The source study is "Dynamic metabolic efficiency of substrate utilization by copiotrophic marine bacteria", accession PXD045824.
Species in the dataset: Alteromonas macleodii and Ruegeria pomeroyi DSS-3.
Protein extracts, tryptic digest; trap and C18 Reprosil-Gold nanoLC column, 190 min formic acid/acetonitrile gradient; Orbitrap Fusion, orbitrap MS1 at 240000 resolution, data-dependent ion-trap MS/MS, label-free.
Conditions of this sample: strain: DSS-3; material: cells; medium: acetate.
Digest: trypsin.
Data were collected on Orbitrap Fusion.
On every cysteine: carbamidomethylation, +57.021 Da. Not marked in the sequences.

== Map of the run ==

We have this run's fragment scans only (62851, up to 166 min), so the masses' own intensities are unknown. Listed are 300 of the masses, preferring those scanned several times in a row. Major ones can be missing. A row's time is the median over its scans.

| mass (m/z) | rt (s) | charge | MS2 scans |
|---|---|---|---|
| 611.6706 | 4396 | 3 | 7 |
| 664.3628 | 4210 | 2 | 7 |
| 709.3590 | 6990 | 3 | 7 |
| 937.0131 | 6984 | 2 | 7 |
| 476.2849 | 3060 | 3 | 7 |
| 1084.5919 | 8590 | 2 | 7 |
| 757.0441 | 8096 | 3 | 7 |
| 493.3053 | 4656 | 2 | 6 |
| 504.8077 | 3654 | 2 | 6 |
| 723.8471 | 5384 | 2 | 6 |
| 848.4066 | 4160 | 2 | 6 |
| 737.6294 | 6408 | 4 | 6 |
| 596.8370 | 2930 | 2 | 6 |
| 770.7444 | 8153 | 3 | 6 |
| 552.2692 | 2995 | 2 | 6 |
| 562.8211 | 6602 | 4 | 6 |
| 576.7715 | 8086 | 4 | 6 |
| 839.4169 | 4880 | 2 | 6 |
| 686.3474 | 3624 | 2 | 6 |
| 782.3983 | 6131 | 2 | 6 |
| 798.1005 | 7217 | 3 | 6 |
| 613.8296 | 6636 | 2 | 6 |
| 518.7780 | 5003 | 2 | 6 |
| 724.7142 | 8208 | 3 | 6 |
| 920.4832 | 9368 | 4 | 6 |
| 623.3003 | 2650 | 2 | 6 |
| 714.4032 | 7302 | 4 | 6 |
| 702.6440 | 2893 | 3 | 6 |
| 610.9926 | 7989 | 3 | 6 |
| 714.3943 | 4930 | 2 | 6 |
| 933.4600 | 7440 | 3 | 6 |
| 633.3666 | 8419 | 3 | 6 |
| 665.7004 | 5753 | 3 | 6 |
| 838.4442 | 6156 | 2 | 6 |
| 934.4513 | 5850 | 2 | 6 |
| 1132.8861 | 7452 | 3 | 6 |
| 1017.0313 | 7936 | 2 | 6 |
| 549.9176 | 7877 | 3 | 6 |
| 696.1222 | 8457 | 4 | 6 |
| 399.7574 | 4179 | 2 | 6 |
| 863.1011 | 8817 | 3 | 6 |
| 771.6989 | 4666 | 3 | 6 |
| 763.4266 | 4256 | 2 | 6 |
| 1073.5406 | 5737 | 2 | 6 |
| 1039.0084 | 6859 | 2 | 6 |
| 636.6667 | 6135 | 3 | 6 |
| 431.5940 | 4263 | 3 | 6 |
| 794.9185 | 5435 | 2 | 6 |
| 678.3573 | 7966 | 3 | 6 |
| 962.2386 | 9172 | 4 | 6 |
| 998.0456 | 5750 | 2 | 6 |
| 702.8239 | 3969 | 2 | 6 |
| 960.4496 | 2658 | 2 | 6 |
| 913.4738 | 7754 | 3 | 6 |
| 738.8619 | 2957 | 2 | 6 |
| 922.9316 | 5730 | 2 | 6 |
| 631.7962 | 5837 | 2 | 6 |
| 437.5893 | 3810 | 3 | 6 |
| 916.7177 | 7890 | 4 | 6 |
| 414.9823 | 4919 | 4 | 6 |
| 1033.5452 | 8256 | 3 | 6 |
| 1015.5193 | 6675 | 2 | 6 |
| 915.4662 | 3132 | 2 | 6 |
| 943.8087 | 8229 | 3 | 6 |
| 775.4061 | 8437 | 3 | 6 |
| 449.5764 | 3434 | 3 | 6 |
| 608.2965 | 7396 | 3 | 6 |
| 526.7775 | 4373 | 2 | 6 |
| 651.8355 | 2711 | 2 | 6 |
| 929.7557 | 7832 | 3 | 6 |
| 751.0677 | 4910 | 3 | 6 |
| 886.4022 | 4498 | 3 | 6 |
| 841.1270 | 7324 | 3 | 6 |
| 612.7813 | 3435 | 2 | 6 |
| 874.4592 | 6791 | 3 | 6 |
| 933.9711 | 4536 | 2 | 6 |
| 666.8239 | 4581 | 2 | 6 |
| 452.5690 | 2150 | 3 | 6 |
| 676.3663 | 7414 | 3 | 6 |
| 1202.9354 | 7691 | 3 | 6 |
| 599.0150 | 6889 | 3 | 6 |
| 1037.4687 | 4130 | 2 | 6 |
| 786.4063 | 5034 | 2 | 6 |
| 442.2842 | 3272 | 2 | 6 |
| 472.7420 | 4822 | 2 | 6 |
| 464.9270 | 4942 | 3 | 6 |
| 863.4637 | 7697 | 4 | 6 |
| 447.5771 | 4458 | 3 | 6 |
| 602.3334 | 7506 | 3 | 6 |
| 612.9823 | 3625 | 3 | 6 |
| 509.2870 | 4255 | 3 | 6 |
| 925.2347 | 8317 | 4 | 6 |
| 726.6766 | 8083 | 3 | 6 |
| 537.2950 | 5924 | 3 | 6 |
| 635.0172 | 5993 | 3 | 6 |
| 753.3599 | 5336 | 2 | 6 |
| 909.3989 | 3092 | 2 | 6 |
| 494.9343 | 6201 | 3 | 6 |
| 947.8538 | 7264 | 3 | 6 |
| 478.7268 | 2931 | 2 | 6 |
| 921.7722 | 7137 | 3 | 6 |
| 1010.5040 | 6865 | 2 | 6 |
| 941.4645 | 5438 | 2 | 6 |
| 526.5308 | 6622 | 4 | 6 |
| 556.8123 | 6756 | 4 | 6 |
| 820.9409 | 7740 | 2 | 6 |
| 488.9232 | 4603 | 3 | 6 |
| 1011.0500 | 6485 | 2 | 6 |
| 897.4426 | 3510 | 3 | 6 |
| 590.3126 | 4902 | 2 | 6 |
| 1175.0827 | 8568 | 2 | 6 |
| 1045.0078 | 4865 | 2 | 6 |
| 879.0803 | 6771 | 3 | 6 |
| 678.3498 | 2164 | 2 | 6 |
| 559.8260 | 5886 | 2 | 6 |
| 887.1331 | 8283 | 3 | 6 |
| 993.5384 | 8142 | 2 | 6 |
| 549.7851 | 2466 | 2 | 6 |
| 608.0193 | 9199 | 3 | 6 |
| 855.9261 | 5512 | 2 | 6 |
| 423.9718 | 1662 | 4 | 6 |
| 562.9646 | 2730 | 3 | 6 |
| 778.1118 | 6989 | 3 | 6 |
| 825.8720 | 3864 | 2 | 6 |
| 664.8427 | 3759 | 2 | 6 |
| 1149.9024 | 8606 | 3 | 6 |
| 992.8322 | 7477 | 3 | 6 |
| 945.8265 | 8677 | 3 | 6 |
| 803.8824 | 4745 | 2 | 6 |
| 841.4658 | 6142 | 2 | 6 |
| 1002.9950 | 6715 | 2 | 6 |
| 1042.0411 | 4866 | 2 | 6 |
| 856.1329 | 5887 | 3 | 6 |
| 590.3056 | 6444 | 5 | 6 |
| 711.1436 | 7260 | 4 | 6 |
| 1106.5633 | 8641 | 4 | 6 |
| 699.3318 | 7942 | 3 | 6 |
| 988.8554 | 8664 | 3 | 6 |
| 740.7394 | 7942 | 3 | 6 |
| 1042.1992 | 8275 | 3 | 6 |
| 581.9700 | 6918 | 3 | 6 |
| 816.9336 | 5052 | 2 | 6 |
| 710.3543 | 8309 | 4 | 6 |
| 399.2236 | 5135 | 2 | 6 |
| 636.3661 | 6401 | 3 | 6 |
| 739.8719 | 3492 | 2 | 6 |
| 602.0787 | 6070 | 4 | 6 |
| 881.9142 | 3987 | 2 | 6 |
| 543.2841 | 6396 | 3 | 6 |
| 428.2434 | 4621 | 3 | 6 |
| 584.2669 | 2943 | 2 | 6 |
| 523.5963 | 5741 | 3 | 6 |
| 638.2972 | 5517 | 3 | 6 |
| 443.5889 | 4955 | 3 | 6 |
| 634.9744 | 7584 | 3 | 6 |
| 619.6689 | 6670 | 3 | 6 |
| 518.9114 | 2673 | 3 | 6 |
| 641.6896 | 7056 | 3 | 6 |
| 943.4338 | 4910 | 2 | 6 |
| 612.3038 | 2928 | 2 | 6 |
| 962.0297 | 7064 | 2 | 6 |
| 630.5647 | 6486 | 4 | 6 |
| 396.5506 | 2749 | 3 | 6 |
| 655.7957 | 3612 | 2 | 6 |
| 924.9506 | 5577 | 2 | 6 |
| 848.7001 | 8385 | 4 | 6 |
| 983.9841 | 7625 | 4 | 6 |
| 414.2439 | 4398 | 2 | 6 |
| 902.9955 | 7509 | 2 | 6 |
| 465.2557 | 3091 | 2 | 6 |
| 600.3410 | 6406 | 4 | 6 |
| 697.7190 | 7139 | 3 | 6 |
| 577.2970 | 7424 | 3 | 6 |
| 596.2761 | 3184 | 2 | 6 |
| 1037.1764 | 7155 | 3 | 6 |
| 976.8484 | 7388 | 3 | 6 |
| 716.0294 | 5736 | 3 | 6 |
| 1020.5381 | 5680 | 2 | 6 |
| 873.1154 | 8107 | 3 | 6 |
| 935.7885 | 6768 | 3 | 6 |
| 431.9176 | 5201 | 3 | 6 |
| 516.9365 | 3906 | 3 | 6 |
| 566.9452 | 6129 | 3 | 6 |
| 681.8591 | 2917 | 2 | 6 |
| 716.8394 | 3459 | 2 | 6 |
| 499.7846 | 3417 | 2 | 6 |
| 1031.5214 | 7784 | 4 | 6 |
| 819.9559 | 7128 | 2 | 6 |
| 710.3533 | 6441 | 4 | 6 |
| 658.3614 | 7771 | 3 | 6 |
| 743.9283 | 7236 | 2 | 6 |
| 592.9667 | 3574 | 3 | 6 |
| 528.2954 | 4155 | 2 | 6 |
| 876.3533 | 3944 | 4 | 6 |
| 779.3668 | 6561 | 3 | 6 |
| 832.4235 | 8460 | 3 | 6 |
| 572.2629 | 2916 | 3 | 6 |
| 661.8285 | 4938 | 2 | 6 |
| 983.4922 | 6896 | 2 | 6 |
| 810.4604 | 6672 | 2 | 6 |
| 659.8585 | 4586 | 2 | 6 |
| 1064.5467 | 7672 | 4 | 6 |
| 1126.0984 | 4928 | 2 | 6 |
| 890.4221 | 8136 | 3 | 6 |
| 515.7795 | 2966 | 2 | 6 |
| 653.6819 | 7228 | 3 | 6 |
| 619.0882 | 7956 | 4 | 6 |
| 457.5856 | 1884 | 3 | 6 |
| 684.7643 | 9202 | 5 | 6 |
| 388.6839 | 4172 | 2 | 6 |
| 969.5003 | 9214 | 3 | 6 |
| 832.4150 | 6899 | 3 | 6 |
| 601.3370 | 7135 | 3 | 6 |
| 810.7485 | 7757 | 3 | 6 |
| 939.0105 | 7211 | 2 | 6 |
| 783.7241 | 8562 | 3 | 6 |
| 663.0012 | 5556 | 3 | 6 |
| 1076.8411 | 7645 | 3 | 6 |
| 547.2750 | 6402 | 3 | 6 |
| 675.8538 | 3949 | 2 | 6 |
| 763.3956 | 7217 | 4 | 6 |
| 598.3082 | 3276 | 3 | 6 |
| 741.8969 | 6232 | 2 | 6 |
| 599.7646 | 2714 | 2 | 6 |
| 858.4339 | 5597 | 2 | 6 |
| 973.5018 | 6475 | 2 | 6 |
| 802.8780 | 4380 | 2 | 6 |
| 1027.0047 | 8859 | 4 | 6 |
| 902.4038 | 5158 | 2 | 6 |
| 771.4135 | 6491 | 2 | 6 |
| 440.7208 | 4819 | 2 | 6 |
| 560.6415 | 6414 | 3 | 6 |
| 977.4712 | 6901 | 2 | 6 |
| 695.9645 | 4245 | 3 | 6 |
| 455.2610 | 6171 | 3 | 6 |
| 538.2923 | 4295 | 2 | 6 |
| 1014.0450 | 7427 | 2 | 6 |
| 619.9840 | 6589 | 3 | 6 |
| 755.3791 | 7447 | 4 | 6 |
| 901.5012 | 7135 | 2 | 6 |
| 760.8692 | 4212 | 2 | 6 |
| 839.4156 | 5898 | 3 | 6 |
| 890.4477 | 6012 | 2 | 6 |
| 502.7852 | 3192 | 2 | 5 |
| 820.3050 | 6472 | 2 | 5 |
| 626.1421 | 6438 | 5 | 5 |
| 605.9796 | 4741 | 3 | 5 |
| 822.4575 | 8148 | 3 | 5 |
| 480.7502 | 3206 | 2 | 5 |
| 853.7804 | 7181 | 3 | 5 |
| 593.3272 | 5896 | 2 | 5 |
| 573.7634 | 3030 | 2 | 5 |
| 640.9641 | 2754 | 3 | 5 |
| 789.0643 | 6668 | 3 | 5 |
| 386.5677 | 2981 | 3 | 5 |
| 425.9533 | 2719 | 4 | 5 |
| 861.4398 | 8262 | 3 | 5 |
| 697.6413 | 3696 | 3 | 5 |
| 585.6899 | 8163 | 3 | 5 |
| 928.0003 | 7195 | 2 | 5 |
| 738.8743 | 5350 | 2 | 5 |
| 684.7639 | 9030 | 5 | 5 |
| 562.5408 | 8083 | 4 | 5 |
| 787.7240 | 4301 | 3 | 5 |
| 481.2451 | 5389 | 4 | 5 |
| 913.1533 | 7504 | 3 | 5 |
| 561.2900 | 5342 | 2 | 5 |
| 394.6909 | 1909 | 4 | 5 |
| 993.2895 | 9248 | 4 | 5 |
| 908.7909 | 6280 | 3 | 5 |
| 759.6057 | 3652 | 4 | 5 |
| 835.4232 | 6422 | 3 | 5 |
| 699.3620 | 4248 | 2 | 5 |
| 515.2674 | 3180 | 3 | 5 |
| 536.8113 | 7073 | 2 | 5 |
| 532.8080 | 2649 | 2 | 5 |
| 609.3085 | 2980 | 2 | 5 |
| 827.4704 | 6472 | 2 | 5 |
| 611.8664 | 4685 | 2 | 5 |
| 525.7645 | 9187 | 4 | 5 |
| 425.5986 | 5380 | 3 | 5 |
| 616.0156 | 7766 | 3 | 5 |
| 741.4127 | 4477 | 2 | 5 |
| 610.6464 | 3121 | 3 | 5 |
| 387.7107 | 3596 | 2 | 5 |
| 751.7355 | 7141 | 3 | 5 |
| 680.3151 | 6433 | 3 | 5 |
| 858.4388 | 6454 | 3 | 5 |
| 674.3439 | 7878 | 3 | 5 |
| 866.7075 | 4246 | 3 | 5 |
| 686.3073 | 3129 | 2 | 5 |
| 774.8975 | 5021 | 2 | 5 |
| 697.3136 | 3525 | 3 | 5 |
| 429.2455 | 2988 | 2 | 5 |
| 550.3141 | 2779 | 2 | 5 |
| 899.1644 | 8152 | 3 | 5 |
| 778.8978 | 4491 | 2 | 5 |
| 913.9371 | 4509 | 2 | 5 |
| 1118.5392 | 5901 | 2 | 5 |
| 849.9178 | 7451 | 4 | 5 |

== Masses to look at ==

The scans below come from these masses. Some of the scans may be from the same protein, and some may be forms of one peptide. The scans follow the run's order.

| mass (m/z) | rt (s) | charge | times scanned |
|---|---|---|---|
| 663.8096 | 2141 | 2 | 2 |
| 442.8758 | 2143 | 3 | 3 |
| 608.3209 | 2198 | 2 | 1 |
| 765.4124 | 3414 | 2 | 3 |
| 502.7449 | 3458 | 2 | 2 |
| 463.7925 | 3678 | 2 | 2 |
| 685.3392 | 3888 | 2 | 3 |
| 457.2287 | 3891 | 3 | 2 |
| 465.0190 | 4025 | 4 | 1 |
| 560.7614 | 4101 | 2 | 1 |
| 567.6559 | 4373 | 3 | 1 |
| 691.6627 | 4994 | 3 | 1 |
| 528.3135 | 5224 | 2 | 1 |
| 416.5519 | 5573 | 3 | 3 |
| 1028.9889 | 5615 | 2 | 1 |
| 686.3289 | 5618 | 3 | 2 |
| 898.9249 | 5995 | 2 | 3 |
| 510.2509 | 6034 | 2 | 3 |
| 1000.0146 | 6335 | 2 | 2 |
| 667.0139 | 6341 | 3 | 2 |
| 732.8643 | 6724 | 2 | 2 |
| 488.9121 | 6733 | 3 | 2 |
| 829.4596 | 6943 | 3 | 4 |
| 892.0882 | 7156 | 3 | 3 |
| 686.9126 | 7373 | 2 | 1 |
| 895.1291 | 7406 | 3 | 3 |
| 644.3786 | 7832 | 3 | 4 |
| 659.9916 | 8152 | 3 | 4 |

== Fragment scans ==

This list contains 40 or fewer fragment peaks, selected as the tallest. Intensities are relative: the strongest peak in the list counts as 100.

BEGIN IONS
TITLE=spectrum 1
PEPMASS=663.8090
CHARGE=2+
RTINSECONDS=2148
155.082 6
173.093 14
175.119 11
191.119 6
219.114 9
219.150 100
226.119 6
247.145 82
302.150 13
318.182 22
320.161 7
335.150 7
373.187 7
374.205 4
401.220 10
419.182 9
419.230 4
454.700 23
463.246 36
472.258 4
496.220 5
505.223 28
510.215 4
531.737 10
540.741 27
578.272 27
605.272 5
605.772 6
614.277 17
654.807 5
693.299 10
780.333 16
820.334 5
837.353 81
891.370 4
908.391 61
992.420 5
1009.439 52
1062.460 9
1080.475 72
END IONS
Proposed peptides:
1) VFATAGSDDKCR (prob. 99%)
Peak identities: 175.119 = y1; 335.150 = y2; 463.246 = y3; 578.272 = y4; 693.299 = y5; 780.333 = y6; 837.353 = y7; 419.182 = y7++; 908.391 = y8; 454.700 = y8++; 1009.439 = y9; 505.223 = y9++; 1080.475 = y10; 540.741 = y10++; 614.277 = y11++; 247.145 = b2; 318.182 = b3; 419.230 = b4; 820.334 = y7-NH3; 891.370 = y8-NH3; 992.420 = y9-NH3; 496.220 = y9-H2O++; 1062.460 = y10-H2O; 531.737 = y10-H2O++; 605.272 = y11-H2O++; 401.220 = b4-H2O; 472.258 = b5-H2O; 219.150 = a2; 654.807 = prec-H2O++; 155.082 = int. AT-H2O; 173.093 = int. AT; 191.119 = int. FA-CO; 219.114 = int. FA; 302.150 = int. FAT-H2O; 320.161 = int. FAT; 605.772 = y11-H2O++ M+1

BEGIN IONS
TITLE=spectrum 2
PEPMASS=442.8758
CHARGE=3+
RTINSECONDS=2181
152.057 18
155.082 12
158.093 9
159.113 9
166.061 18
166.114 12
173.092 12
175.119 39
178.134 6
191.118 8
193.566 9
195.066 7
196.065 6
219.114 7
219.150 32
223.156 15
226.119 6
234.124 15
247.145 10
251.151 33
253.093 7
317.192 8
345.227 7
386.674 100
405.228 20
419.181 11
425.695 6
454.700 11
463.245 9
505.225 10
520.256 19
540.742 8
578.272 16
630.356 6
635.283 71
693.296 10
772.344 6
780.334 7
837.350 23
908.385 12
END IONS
Same neutral mass as scan 1, at another charge. Shared peaks include that scan's y5, y6, y7, y7++, y8, y8++, y9++ and y10++.
Proposed peptides:
1) VFATAGSDDKCR (prob. 99%)
Peak identities: 175.119 = y1; 463.245 = y3; 578.272 = y4; 693.296 = y5; 780.334 = y6; 837.350 = y7; 419.181 = y7++; 908.385 = y8; 454.700 = y8++; 505.225 = y9++; 540.742 = y10++; 247.145 = b2; 158.093 = y1-NH3; 219.150 = a2

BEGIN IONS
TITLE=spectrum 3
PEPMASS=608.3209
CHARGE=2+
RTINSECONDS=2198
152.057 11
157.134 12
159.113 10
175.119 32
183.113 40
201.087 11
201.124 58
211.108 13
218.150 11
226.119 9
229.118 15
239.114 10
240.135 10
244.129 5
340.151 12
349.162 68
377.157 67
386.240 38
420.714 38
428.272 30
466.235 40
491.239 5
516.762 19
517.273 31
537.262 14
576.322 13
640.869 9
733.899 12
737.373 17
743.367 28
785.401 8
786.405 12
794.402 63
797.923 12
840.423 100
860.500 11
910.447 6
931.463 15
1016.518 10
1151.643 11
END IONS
Proposed peptides:
1) RQHYSAAINR (prob. 55%)
Peak identities: 175.119 = y1; 794.402 = y7; 931.463 = y8; 466.235 = y8++; 743.367 = b6; 910.447 = b8-NH3

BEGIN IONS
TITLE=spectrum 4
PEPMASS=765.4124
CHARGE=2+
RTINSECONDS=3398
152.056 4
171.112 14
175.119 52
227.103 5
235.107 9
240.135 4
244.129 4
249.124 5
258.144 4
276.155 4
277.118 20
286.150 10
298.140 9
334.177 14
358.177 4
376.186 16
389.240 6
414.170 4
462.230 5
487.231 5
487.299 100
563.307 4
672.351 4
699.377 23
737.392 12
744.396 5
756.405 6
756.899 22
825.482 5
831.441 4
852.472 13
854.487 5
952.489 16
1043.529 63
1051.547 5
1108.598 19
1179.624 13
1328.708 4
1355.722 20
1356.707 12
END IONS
Proposed peptides:
1) VAYAGVNRPDALQR (prob. 99%)
Peak identities: 175.119 = y1; 487.299 = y4; 699.377 = y6; 563.307 = y10++; 171.112 = b2; 334.177 = b3; 462.230 = b5; 831.441 = b8; 1043.529 = b10; 1355.722 = b13; 286.150 = y2-NH3; 952.489 = y8-NH3; 1051.547 = y9-NH3; 1108.598 = y10-NH3; 1179.624 = y11-NH3; 756.405 = prec-H2O++; 756.899 = prec-NH3++; 235.107 = int. AY

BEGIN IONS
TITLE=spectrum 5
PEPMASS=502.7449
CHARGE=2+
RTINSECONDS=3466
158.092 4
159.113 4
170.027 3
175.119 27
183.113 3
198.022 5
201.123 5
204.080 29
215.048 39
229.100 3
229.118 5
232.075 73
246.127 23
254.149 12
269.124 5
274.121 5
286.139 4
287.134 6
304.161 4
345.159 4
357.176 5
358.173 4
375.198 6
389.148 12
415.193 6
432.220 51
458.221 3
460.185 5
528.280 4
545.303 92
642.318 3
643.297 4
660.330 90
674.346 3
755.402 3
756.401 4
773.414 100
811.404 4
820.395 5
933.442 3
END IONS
Proposed peptides:
1) ACLDLGAER (prob. 99%)
Peak identities: 175.119 = y1; 304.161 = y2; 375.198 = y3; 432.220 = y4; 545.303 = y5; 660.330 = y6; 773.414 = y7; 933.442 = y8; 232.075 = b2; 345.159 = b3; 460.185 = b4; 158.092 = y1-NH3; 287.134 = y2-NH3; 358.173 = y3-NH3; 415.193 = y4-NH3; 528.280 = y5-NH3; 642.318 = y6-H2O; 643.297 = y6-NH3; 755.402 = y7-H2O; 458.221 = y8-H2O++; 204.080 = a2; 201.123 = int. LD-CO; 229.118 = int. LD; 246.127 = int. CL-CO; 274.121 = int. CL; 286.139 = int. DLG; 357.176 = int. DLGA; 389.148 = int. CLD

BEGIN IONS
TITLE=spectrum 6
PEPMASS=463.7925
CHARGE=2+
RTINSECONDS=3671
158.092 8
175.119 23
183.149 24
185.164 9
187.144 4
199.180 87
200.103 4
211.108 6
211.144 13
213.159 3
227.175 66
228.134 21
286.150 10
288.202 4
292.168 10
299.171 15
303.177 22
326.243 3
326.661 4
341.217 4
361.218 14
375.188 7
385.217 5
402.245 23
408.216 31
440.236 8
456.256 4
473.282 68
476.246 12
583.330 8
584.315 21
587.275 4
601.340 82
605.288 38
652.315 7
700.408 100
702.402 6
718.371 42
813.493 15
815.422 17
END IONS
Proposed peptides:
1) LLVQAVGAR (prob. 99%)
Peak identities: 175.119 = y1; 303.177 = y3; 402.245 = y4; 473.282 = y5; 601.340 = y6; 700.408 = y7; 813.493 = y8; 227.175 = b2; 326.243 = b3; 158.092 = y1-NH3; 286.150 = y3-NH3; 385.217 = y4-NH3; 456.256 = y5-NH3; 584.315 = y6-NH3; 199.180 = a2; 185.164 = int. LV-CO; 200.103 = int. QA; 213.159 = int. LV; 228.134 = int. VQ; 299.171 = int. VQA; 341.217 = int. LVQ
Further peaks fit a co-eluting peptide: LPLEDVSR (2+, m/z 464.76): 211.144 = b2; 361.218 = y3; 476.246 = y4; 605.288 = y5; 718.371 = y6; 815.422 = y7

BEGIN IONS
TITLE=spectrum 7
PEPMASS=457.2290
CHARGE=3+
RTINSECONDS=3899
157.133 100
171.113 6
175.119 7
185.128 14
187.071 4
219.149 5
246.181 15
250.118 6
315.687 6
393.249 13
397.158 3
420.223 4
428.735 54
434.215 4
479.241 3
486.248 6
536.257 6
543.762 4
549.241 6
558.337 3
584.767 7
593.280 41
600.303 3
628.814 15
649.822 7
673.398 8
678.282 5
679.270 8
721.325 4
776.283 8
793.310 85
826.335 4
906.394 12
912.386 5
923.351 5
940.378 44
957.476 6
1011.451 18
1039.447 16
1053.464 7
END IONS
Proposed peptides:
1) AINYRDEDFVK (prob. 99%)
Peak identities: 246.181 = y2; 393.249 = y3; 536.257 = y8++; 593.280 = y9++; 649.822 = y10++; 185.128 = b2; 584.767 = y9-NH3++; 157.133 = a2; 434.215 = int. NYR; 549.241 = int. NYRD

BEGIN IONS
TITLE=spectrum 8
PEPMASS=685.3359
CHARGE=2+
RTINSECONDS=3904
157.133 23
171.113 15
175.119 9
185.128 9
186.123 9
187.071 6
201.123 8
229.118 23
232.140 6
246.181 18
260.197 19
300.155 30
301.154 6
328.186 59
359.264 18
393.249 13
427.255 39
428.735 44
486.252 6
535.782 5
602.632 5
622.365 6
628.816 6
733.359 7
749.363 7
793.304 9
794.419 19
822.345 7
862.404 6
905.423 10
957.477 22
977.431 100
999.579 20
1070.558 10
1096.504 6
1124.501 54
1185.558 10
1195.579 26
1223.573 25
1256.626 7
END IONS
Same neutral mass as scan 7, in a different charge state and at about the same time. Recurring here: scan 7's b2, y2 and y3.
Proposed peptides:
1) AINYRDEDFVK (prob. 90%)
Peak identities: 246.181 = y2; 393.249 = y3; 1185.558 = y9; 185.128 = b2; 733.359 = b6; 862.404 = b7; 977.431 = b8; 1124.501 = b9; 1223.573 = b10; 157.133 = a2; 1096.504 = a9; 1195.579 = a10

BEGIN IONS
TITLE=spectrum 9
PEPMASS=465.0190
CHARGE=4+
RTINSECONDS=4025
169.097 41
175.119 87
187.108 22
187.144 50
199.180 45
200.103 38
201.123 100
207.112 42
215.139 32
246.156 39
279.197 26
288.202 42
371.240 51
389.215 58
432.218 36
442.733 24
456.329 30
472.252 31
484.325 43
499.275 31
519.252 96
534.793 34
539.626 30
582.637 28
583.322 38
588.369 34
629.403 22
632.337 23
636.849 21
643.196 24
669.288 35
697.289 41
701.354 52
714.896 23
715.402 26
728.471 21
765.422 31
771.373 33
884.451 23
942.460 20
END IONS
Proposed peptides: unidentified

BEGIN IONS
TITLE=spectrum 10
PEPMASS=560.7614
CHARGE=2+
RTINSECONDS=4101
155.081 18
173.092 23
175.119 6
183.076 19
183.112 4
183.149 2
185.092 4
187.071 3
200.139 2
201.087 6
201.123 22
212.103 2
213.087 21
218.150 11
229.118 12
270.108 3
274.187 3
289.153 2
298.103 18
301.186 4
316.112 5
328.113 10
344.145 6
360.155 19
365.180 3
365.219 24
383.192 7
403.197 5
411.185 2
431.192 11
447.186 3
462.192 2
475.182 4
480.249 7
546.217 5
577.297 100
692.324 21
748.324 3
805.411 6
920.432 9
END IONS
Proposed peptides:
1) EADLDPDFAK (prob. 99%)
Peak identities: 218.150 = y2; 365.219 = y3; 480.249 = y4; 577.297 = y5; 289.153 = y5++; 692.324 = y6; 805.411 = y7; 920.432 = y8; 201.087 = b2; 316.112 = b3; 200.139 = y2-H2O; 201.123 = y2-NH3; 183.076 = b2-H2O; 298.103 = b3-H2O; 411.185 = b4-H2O; 173.092 = a2; 185.092 = int. DP-CO; 187.071 = int. AD; 213.087 = int. DP; 229.118 = int. DL; 328.113 = int. DPD; 344.145 = int. DLD; 360.155 = int. PDF; 431.192 = int. PDFA; 475.182 = int. DPDF

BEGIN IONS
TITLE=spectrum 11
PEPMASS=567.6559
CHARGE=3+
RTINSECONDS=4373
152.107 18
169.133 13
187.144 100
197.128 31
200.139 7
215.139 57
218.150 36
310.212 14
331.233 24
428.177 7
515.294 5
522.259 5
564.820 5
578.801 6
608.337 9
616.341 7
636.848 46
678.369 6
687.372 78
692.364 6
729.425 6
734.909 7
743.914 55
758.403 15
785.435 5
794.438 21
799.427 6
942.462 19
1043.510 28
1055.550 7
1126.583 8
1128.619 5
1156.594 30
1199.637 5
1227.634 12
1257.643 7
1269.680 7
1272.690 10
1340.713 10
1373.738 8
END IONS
Proposed peptides:
1) LTLTGSTLRPQSDLAK (prob. 99%)
Peak identities: 218.150 = y2; 331.233 = y3; 758.403 = y7; 564.820 = y10++; 608.337 = y11++; 1272.690 = y12; 636.848 = y12++; 1373.738 = y13; 687.372 = y13++; 743.914 = y14++; 794.438 = y15++; 215.139 = b2; 200.139 = y2-H2O; 678.369 = y13-H2O++; 734.909 = y14-H2O++; 785.435 = y15-H2O++; 197.128 = b2-H2O; 310.212 = b3-H2O; 187.144 = a2; 428.177 = int. PQSD

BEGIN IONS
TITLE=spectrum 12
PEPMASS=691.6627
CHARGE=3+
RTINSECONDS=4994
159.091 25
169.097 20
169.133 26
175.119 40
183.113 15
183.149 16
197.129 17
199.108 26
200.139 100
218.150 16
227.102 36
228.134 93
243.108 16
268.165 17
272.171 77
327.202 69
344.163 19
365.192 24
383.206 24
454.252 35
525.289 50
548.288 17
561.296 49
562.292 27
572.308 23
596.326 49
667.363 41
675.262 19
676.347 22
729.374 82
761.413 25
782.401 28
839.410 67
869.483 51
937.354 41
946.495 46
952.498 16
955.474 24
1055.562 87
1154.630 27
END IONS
Proposed peptides:
1) IAPVM(ox)DSEFDLGDAAAAHAR (prob. 90%)
Peak identities: 175.119 = y1; 454.252 = y4; 525.289 = y5; 596.326 = y6; 667.363 = y7; 839.410 = y9; 952.498 = y10; 268.165 = int. APV; 344.163 = int. PVM(ox); 675.262 = int. PVM(ox)DSE
Further peaks fit a co-eluting peptide: NLVWSGSHLIGAK (2+, m/z 691.38): 218.150 = y2; 228.134 = b2; 327.202 = b3; 869.483 = y9; 1055.562 = y10; 1154.630 = y11

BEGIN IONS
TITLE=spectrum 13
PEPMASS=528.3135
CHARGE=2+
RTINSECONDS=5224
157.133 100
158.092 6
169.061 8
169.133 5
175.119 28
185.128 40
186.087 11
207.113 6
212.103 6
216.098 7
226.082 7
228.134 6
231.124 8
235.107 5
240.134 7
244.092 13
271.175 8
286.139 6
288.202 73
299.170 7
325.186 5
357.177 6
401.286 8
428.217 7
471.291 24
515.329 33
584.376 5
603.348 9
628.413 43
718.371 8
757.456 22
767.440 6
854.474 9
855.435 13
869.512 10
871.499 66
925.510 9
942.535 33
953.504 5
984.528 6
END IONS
Proposed peptides:
1) LANELNILR (prob. 99%)
Peak identities: 175.119 = y1; 288.202 = y2; 401.286 = y3; 515.329 = y4; 628.413 = y5; 757.456 = y6; 871.499 = y7; 942.535 = y8; 185.128 = b2; 299.170 = b3; 428.217 = b4; 158.092 = y1-NH3; 854.474 = y7-NH3; 925.510 = y8-NH3; 157.133 = a2; 271.175 = a3; 186.087 = int. AN; 216.098 = int. NE-CO; 226.082 = int. NE-H2O; 228.134 = int. LN; 244.092 = int. NE; 357.177 = int. NEL

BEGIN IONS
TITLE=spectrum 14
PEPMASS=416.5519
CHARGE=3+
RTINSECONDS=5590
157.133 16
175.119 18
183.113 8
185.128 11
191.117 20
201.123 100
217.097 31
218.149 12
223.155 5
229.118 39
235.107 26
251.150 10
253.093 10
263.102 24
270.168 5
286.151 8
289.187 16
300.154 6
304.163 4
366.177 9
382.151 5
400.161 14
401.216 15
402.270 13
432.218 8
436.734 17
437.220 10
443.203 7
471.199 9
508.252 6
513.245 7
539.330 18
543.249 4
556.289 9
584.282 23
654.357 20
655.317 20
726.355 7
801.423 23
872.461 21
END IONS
Proposed peptides:
1) FDLAFDHLAAK (prob. 99%)
Peak identities: 218.149 = y2; 289.187 = y3; 402.270 = y4; 539.330 = y5; 270.168 = y5++; 654.357 = y6; 801.423 = y7; 401.216 = y7++; 872.461 = y8; 436.734 = y8++; 263.102 = b2; 201.123 = y2-NH3; 235.107 = a2; 157.133 = int. LA-CO; 185.128 = int. LA; 223.155 = int. HL-CO; 229.118 = int. DL; 251.150 = int. HL; 253.093 = int. DH; 300.154 = int. DLA; 366.177 = int. DHL; 400.161 = int. FDH; 471.199 = int. AFDH; 513.245 = int. FDHL

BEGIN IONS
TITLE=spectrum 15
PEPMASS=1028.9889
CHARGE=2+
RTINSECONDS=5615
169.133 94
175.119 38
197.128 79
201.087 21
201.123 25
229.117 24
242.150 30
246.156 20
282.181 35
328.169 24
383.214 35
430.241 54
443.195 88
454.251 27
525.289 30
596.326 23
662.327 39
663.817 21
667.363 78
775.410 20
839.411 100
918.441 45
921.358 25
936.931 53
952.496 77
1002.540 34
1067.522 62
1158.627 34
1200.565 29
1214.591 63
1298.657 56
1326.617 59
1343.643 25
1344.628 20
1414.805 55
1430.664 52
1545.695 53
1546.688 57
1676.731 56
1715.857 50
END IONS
Compared with scan 12, the neutral mass is about 16.00 Da lighter. Recurring here: that scan's y1, y4, y5, y6, y7, y9 and y10.
Proposed peptides:
1) IAPVMDSEFDLGDAAAAHAR (prob. 99%)
Peak identities: 175.119 = y1; 246.156 = y2; 383.214 = y3; 454.251 = y4; 525.289 = y5; 596.326 = y6; 667.363 = y7; 839.411 = y9; 952.496 = y10; 1067.522 = y11; 1214.591 = y12; 1343.643 = y13; 1430.664 = y14; 1545.695 = y15; 1676.731 = y16; 936.931 = y18++; 282.181 = b3; 1326.617 = y13-NH3; 1200.565 = b11-H2O; 169.133 = int. PV-CO; 197.128 = int. PV; 201.123 = int. DL-CO; 229.117 = int. DL; 328.169 = int. PVM; 443.195 = int. PVMD; 1546.688 = y15 M+1

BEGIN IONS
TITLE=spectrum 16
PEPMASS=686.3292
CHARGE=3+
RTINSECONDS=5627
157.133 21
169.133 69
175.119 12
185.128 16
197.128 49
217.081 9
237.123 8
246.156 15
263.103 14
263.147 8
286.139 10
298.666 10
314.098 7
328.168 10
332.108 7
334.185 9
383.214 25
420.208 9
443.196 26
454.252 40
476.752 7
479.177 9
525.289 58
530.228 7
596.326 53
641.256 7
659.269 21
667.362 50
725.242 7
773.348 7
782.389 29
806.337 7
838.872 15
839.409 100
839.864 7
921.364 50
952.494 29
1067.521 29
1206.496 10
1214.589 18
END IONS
Same neutral mass as scan 15, at another charge and at about the same time. Shared peaks include scan 15's y4, y5, y6, y7, y9, y10, y11 and y12.
Proposed peptides:
1) IAPVMDSEFDLGDAAAAHAR (prob. 99%)
Peak identities: 175.119 = y1; 246.156 = y2; 383.214 = y3; 454.252 = y4; 525.289 = y5; 263.147 = y5++; 596.326 = y6; 298.666 = y6++; 667.362 = y7; 334.185 = y7++; 782.389 = y8; 839.409 = y9; 420.208 = y9++; 952.494 = y10; 476.752 = y10++; 1067.521 = y11; 1214.589 = y12; 773.348 = y15++; 838.872 = y16++; 185.128 = b2; 157.133 = a2; 169.133 = int. PV-CO; 197.128 = int. PV; 217.081 = int. SE; 263.103 = int. FD; 286.139 = int. DLG; 314.098 = int. DSE-H2O; 328.168 = int. PVM; 332.108 = int. DSE; 443.196 = int. PVMD; 479.177 = int. DSEF; 530.228 = int. PVMDS; 659.269 = int. PVMDSE

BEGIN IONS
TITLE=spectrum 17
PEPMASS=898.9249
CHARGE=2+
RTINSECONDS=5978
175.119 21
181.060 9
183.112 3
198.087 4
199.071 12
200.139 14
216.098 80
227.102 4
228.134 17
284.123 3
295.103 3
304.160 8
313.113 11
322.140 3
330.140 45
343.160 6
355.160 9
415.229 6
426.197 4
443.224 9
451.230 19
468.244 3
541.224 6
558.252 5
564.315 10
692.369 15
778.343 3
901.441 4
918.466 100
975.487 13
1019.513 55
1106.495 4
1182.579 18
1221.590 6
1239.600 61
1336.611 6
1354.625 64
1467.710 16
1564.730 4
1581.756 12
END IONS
Proposed peptides:
1) SQNLDGYTPEQIFER (prob. 99%)
Peak identities: 175.119 = y1; 304.160 = y2; 451.230 = y3; 564.315 = y4; 692.369 = y5; 918.466 = y7; 1019.513 = y8; 1182.579 = y9; 1239.600 = y10; 1354.625 = y11; 1467.710 = y12; 1581.756 = y13; 216.098 = b2; 330.140 = b3; 443.224 = b4; 558.252 = b5; 778.343 = b7; 901.441 = y7-NH3; 1221.590 = y10-H2O; 1336.611 = y11-H2O; 1564.730 = y13-NH3; 198.087 = b2-H2O; 199.071 = b2-NH3; 313.113 = b3-NH3; 426.197 = b4-NH3; 541.224 = b5-NH3; 415.229 = a4; 200.139 = int. NL-CO; 227.102 = int. PE; 228.134 = int. NL; 322.140 = int. GYT; 343.160 = int. NLD; 355.160 = int. PEQ; 468.244 = int. PEQI

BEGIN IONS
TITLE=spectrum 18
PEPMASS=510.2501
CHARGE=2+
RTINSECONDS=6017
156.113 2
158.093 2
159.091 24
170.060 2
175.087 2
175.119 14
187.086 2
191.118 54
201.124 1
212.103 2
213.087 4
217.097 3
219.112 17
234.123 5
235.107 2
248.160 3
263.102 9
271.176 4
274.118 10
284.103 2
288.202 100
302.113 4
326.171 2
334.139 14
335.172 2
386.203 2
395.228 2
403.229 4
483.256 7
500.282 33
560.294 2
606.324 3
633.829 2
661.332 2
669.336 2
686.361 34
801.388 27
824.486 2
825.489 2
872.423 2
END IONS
Proposed peptides:
1) AFDWPDIR (prob. 99%)
Peak identities: 175.119 = y1; 288.202 = y2; 403.229 = y3; 500.282 = y4; 686.361 = y5; 801.388 = y6; 219.112 = b2; 334.139 = b3; 158.093 = y1-NH3; 271.176 = y2-NH3; 386.203 = y3-NH3; 483.256 = y4-NH3; 669.336 = y5-NH3; 335.172 = y5-NH3++; 191.118 = a2; 213.087 = int. PD; 235.107 = int. FD-CO; 263.102 = int. FD; 274.118 = int. DW-CO; 302.113 = int. DW; 326.171 = int. PDI; 159.091 = Imm-W

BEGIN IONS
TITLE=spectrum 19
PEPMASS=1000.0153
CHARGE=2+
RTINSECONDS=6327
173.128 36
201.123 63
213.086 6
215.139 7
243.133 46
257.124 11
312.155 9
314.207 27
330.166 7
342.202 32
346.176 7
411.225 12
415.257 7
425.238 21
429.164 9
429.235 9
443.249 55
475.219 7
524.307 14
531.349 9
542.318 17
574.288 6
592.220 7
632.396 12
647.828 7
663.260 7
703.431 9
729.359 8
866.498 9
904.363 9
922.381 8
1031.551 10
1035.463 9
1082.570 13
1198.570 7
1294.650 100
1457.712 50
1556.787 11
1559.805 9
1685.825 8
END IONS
Proposed peptides:
1) TVIEVYPDSEYATSAILK (prob. 99%)
Peak identities: 531.349 = y5; 632.396 = y6; 703.431 = y7; 866.498 = y8; 1082.570 = y10; 1294.650 = y12; 647.828 = y12++; 1457.712 = y13; 729.359 = y13++; 1556.787 = y14; 1685.825 = y15; 201.123 = b2; 314.207 = b3; 443.249 = b4; 542.318 = b5; 425.238 = b4-H2O; 524.307 = b5-H2O; 173.128 = a2; 415.257 = a4; 213.086 = int. PD; 215.139 = int. IE-CO; 243.133 = int. IE; 342.202 = int. VIE; 429.164 = int. PDSE; 475.219 = int. VYPD; 592.220 = int. PDSEY; 663.260 = int. PDSEYA

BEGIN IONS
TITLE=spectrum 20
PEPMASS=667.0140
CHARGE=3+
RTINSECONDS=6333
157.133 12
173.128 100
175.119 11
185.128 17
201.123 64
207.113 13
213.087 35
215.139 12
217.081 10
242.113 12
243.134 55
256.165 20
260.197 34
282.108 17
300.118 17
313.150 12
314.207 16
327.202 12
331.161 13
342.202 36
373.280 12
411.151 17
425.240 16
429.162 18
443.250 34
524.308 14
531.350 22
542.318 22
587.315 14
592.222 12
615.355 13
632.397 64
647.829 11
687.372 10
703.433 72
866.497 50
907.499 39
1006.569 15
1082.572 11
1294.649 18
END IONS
Same neutral mass as scan 19, in a different charge state and at about the same time. Shared peaks include scan 19's b5, y5, y6, y7, y8, y10, y12 and y12++.
Proposed peptides:
1) TVIEVYPDSEYATSAILK (prob. 99%)
Peak identities: 260.197 = y2; 373.280 = y3; 531.350 = y5; 632.397 = y6; 703.433 = y7; 866.497 = y8; 1082.572 = y10; 1294.649 = y12; 647.829 = y12++; 201.123 = b2; 314.207 = b3; 443.250 = b4; 542.318 = b5; 425.240 = b4-H2O; 524.308 = b5-H2O; 687.372 = b6-H2O; 173.128 = a2; 157.133 = int. AI-CO; 185.128 = int. AI; 213.087 = int. PD; 215.139 = int. IE-CO; 217.081 = int. SE; 243.134 = int. IE; 282.108 = int. PDS-H2O; 300.118 = int. PDS; 331.161 = int. ATSA; 342.202 = int. VIE; 429.162 = int. PDSE; 592.222 = int. PDSEY

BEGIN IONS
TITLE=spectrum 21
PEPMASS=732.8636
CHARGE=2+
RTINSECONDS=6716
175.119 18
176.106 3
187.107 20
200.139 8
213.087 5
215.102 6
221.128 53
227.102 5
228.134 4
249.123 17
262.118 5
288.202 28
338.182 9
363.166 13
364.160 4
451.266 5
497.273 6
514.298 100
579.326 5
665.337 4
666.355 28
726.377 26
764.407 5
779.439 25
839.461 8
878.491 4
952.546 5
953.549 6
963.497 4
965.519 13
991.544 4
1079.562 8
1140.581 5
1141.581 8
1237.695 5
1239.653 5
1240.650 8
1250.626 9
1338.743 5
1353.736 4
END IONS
Proposed peptides:
1) DVGNNWLSQIYR (prob. 99%)
Peak identities: 175.119 = y1; 338.182 = y2; 451.266 = y3; 579.326 = y4; 666.355 = y5; 779.439 = y6; 965.519 = y7; 1079.562 = y8; 1250.626 = y10; 215.102 = b2; 187.107 = a2

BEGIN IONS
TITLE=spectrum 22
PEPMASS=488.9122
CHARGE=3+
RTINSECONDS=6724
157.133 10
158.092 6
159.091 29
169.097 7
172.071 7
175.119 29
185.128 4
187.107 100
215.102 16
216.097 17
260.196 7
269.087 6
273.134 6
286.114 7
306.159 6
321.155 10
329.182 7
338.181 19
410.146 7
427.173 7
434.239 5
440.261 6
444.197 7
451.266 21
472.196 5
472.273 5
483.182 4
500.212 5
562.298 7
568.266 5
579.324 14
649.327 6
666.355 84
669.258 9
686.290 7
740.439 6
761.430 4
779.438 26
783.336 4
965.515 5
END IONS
The same neutral mass as scan 21, at another charge and at about the same time. The peaks in common include that scan's b2, y1, y2, y3, y4, y5, y6 and y7.
Proposed peptides:
1) DVGNNWLSQIYR (prob. 99%)
Peak identities: 175.119 = y1; 338.181 = y2; 451.266 = y3; 579.324 = y4; 666.355 = y5; 779.438 = y6; 965.515 = y7; 215.102 = b2; 500.212 = b5; 686.290 = b6; 158.092 = y1-NH3; 321.155 = y2-NH3; 434.239 = y3-NH3; 562.298 = y4-NH3; 649.327 = y5-NH3; 761.430 = y6-H2O; 483.182 = b5-NH3; 669.258 = b6-NH3; 187.107 = a2; 172.071 = int. GN; 216.097 = int. SQ; 286.114 = int. GNN; 329.182 = int. LSQ; 472.196 = int. GNNW; 159.091 = Imm-W

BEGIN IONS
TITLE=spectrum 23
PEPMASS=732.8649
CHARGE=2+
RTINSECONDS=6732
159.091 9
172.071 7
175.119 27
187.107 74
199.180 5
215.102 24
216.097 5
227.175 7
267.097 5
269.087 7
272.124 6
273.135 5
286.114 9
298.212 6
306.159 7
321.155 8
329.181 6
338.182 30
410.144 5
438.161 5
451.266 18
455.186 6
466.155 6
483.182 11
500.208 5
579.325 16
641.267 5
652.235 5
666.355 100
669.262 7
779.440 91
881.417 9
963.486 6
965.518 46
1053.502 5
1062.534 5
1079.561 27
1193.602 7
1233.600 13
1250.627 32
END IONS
The same neutral mass as scan 22, in a different charge state and at about the same time. Shared peaks include that scan's b5, y1, y2, y3, y4, y5, y6 and y7.
Proposed peptides:
1) DVGNNWLSQIYR (prob. 99%)
Peak identities: 175.119 = y1; 338.182 = y2; 451.266 = y3; 579.325 = y4; 666.355 = y5; 779.440 = y6; 965.518 = y7; 1079.561 = y8; 1193.602 = y9; 1250.627 = y10; 215.102 = b2; 272.124 = b3; 500.208 = b5; 321.155 = y2-NH3; 1062.534 = y8-NH3; 1233.600 = y10-NH3; 483.182 = b5-NH3; 669.262 = b6-NH3; 187.107 = a2; 172.071 = int. GN; 216.097 = int. SQ; 286.114 = int. GNN; 329.181 = int. LSQ; 159.091 = Imm-W

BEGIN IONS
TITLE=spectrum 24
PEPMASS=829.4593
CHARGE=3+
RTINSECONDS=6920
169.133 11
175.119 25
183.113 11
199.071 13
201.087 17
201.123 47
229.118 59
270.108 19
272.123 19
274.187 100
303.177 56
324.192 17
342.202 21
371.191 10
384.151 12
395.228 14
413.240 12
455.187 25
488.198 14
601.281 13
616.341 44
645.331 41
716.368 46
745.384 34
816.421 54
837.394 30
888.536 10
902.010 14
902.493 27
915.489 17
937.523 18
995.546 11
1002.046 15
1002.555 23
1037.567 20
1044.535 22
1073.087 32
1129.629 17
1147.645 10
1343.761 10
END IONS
Proposed peptides:
1) EVIAAEAPRPLPVVEVAEGAVDVR (prob. 99%)
Peak identities: 175.119 = y1; 274.187 = y2; 616.341 = y6; 745.384 = y7; 816.421 = y8; 915.489 = y9; 1044.535 = y10; 902.010 = y17++; 1002.046 = y19++; 1037.567 = y20++; 1073.087 = y21++; 1129.629 = y22++; 229.118 = b2; 342.202 = b3; 413.240 = b4; 1147.645 = b11; 1343.761 = b13; 324.192 = b3-H2O; 395.228 = b4-H2O; 201.123 = a2; 201.087 = int. AE; 272.123 = int. AAE; 1002.555 = y19++ M+1

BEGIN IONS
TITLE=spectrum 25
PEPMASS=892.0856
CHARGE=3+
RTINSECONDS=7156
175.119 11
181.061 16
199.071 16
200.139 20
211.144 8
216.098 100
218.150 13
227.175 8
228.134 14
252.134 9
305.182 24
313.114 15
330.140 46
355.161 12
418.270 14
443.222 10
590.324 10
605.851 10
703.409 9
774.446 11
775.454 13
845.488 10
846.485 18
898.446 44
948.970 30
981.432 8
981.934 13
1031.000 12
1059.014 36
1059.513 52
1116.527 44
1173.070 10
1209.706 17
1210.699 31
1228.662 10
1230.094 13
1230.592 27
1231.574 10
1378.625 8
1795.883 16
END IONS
Compared with scan 17, this peptide measures about 877.40 Da heavier. Shared peaks include scan 17's b2, b3 and b4. Moved by the same mass: that scan's y7 to 1795.883 (y15 here).
Proposed peptides:
1) SQNLDGYTPEQIFERGEYELSAK (prob. 90%)
Peak identities: 218.150 = y2; 305.182 = y3; 418.270 = y4; 1795.883 = y15; 898.446 = y15++; 948.970 = y16++; 1059.014 = y18++; 1116.527 = y19++; 1173.070 = y20++; 1230.094 = y21++; 216.098 = b2; 330.140 = b3; 443.222 = b4; 200.139 = y2-H2O; 199.071 = b2-NH3; 313.114 = b3-NH3; 228.134 = int. NL; 355.161 = int. PEQ; 1059.513 = y18++ M+1; 1230.592 = y21++ M+1

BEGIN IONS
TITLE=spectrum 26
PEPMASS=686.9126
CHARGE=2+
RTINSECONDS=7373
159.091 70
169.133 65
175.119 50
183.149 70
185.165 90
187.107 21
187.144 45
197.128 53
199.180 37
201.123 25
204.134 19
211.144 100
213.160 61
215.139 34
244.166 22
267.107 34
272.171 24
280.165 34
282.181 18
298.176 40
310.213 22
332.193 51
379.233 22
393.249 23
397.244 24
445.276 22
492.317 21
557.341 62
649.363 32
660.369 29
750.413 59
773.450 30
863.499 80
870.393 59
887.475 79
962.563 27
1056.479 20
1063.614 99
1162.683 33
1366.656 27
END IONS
Proposed peptides:
1) LPVTVITGFLGAGK (prob. 99%)
Peak identities: 204.134 = y2; 332.193 = y4; 445.276 = y5; 649.363 = y7; 750.413 = y8; 863.499 = y9; 962.563 = y10; 1063.614 = y11; 1162.683 = y12; 211.144 = b2; 310.213 = b3; 187.107 = y2-NH3; 393.249 = b4-H2O; 492.317 = b5-H2O; 183.149 = a2; 280.165 = int. PVT-H2O; 298.176 = int. PVT; 397.244 = int. PVTV
Further peaks fit a co-eluting peptide: DRGPDVTEWLGCLPLATR (3+, m/z 686.01): 175.119 = y1; 557.341 = y5; 870.393 = b8; 887.475 = y8; 1056.479 = b9

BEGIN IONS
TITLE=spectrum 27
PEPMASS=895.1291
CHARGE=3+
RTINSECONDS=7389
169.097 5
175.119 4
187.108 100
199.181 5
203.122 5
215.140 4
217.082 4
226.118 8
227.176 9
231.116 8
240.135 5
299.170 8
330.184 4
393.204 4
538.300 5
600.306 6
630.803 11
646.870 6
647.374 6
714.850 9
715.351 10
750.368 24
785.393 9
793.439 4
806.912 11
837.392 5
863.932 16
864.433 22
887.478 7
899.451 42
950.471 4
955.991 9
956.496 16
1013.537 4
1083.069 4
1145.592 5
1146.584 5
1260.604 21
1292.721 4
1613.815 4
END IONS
Proposed peptides:
1) MVVIAEHHDIDPAAINAILTGVSEPA (prob. 90%)
Peak identities: 187.108 = y2; 231.116 = b2; 330.184 = b3; 1260.604 = b11; 630.803 = b11++; 714.850 = b13++; 750.368 = b14++; 806.912 = b15++; 863.932 = b16++; 899.451 = b17++; 955.991 = b18++; 169.097 = y2-H2O; 203.122 = a2; 199.181 = int. IL-CO; 215.140 = int. LT; 217.082 = int. SE; 227.176 = int. IL; 240.135 = int. PAA; 299.170 = int. AIN; 538.300 = int. PAAINA; 715.351 = b13++ M+1; 864.433 = b16++ M+1; 956.496 = b18++ M+1

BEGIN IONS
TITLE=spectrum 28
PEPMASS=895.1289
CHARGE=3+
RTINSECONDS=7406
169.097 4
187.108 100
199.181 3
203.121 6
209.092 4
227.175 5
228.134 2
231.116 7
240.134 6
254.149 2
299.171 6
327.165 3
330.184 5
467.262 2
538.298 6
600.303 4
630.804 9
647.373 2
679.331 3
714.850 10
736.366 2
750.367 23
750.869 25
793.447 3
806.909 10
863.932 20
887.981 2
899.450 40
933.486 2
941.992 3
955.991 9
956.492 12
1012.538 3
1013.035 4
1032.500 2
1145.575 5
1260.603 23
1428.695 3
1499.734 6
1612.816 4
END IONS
Same precursor as scan 27 and at about the same time. The peaks in common include that scan's b11++, b13++, b14++, b15++, b16++, b17++, b18++ and y2.
Proposed peptides:
1) MVVIAEHHDIDPAAINAILTGVSEPA (prob. 99%)
Peak identities: 187.108 = y2; 231.116 = b2; 330.184 = b3; 1032.500 = b9; 1145.575 = b10; 1260.603 = b11; 630.804 = b11++; 679.331 = b12++; 1428.695 = b13; 714.850 = b13++; 1499.734 = b14; 750.367 = b14++; 1612.816 = b15; 806.909 = b15++; 863.932 = b16++; 899.450 = b17++; 955.991 = b18++; 1012.538 = b19++; 169.097 = y2-H2O; 203.121 = a2; 199.181 = int. IL-CO; 227.175 = int. IL; 228.134 = int. IN; 240.134 = int. PAA; 299.171 = int. AIN; 467.262 = int. PAAIN; 538.298 = int. PAAINA; 750.869 = b14++ M+1; 956.492 = b18++ M+1; 1013.035 = b19++ M+1

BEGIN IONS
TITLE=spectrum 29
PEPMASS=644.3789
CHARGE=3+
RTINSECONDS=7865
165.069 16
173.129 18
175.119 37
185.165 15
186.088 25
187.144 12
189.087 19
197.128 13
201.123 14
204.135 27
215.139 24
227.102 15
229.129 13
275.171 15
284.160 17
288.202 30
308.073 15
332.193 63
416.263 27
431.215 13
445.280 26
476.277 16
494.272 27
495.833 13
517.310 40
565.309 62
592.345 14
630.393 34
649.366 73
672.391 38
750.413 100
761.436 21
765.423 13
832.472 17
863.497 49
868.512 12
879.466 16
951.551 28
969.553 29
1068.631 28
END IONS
Against scan 26, the neutral mass is about 558.30 Da heavier. Shared peaks include scan 26's y2, y4, y5, y7, y8 and y9. Shifted by that mass: that scan's b3 to 868.512 (b8 here).
Proposed peptides:
1) STLEKLPVTVITGFLGAGK (prob. 99%)
Peak identities: 204.135 = y2; 275.171 = y3; 332.193 = y4; 445.280 = y5; 592.345 = y6; 649.366 = y7; 750.413 = y8; 863.497 = y9; 189.087 = b2; 431.215 = b4; 672.391 = b6; 868.512 = b8; 969.553 = b9; 1068.631 = b10; 284.160 = b3-H2O; 951.551 = b9-H2O; 476.277 = b9-H2O++; 173.129 = int. VT-CO; 187.144 = int. TL-CO; 197.128 = int. PV; 201.123 = int. VT; 215.139 = int. TL
Further peaks fit a co-eluting peptide: GQAPELTFEEAMLTGLAR (3+, m/z 645.33): 175.119 = y1; 186.088 = b2; 416.263 = y4; 517.310 = y5; 630.393 = y6; 761.436 = y7; 832.472 = y8

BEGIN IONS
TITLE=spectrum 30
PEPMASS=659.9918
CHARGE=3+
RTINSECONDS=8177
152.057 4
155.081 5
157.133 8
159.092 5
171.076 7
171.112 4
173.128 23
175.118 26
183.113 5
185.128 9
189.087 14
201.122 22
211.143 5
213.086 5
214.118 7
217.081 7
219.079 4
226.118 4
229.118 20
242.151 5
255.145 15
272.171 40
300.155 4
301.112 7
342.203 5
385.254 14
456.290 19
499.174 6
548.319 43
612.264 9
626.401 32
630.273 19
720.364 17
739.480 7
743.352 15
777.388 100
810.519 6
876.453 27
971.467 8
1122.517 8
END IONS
Proposed peptides:
1) SEGGADLILDMVGGDYIPR (prob. 99%)
Peak identities: 175.118 = y1; 272.171 = y2; 385.254 = y3; 548.319 = y4; 720.364 = y6; 777.388 = y7; 876.453 = y8; 1122.517 = y10; 217.081 = b2; 630.273 = b7; 743.352 = b8; 971.467 = b10; 255.145 = y2-NH3; 499.174 = b6-H2O; 612.264 = b7-H2O; 189.087 = a2; 201.122 = int. DL-CO; 211.143 = int. IP; 214.118 = int. VGG; 229.118 = int. DL; 300.155 = int. ADL; 301.112 = int. GGAD; 342.203 = int. DLI

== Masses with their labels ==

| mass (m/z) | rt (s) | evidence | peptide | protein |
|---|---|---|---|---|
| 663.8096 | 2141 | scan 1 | VFATAGSDDKCR | Alcohol dehydrogenase, zinc-containing (Q5LX27) |
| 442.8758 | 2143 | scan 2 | VFATAGSDDKCR | Alcohol dehydrogenase, zinc-containing (Q5LX27) |
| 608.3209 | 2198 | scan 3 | RQHYSAAINR (uncertain) | a variant or close relative of bamD, if the peptide is right |
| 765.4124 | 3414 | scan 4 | VAYAGVNRPDALQR | Alcohol dehydrogenase, zinc-containing (Q5LX27) |
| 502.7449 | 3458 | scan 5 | ACLDLGAER | Alcohol dehydrogenase, zinc-containing (Q5LX27) |
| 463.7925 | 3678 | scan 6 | LLVQAVGAR | CobW (Q5LPI6) |
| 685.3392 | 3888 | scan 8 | AINYRDEDFVK | Alcohol dehydrogenase, zinc-containing (Q5LX27) |
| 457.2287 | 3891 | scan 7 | AINYRDEDFVK | Alcohol dehydrogenase, zinc-containing (Q5LX27) |
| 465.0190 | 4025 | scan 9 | not assigned | - |
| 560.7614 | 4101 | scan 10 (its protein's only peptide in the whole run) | EADLDPDFAK | chorismate mutase (Q5LNF3) (rests on one peptide) |
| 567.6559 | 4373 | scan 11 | LTLTGSTLRPQSDLAK | Alcohol dehydrogenase, zinc-containing (Q5LX27) |
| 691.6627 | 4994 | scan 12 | IAPVM(ox)DSEFDLGDAAAAHAR | Alcohol dehydrogenase, zinc-containing (Q5LX27) |
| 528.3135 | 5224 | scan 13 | LANELNILR | CobW (Q5LPI6) |
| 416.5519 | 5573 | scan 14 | FDLAFDHLAAK | bamD |
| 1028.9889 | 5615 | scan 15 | IAPVMDSEFDLGDAAAAHAR | Alcohol dehydrogenase, zinc-containing (Q5LX27) |
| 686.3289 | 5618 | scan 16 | IAPVMDSEFDLGDAAAAHAR | Alcohol dehydrogenase, zinc-containing (Q5LX27) |
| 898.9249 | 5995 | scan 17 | SQNLDGYTPEQIFER | bamD |
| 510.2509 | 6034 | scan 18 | AFDWPDIR | CobW (Q5LPI6) |
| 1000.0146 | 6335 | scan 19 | TVIEVYPDSEYATSAILK | bamD |
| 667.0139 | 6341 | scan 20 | TVIEVYPDSEYATSAILK | bamD |
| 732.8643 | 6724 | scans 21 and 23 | DVGNNWLSQIYR | bamD |
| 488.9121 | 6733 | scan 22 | DVGNNWLSQIYR | bamD |
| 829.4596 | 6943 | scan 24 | EVIAAEAPRPLPVVEVAEGAVDVR | CobW (Q5LPI6) |
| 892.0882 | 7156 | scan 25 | SQNLDGYTPEQIFERGEYELSAK | bamD |
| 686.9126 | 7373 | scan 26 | LPVTVITGFLGAGK | CobW (Q5LPI6) |
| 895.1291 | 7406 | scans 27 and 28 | MVVIAEHHDIDPAAINAILTGVSEPA | CobW (Q5LPI6) |
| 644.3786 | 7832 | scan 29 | STLEKLPVTVITGFLGAGK | CobW (Q5LPI6) |
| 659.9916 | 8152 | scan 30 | SEGGADLILDMVGGDYIPR | Alcohol dehydrogenase, zinc-containing (Q5LX27) |

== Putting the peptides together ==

- Scans 1, 2, 4, 5, 7, 8, 11, 12, 15, 16 and 30: 7 peptides of Alcohol dehydrogenase, zinc-containing (SPO0231, Q5LX27). These scans cover residues 38-51, 171-202, 206-224, 258-273 and 293-312 of its 327 residues.
- Scans 6, 13, 18, 24, 26, 27, 28 and 29: 7 peptides of CobW (SPO2862, Q5LPI6). These scans cover residues 2-20, 115-122, 199-222, 276-284, 298-306 and 325-350 of its 351 residues.
- Scans 14, 17, 19, 20, 21, 22, 23 and 25: 5 peptides of Outer membrane protein assembly factor BamD (bamD, Q5LU52). These scans cover residues 35-57, 150-178 and 265-276 of its 284 residues. Scan 3 may belong here too.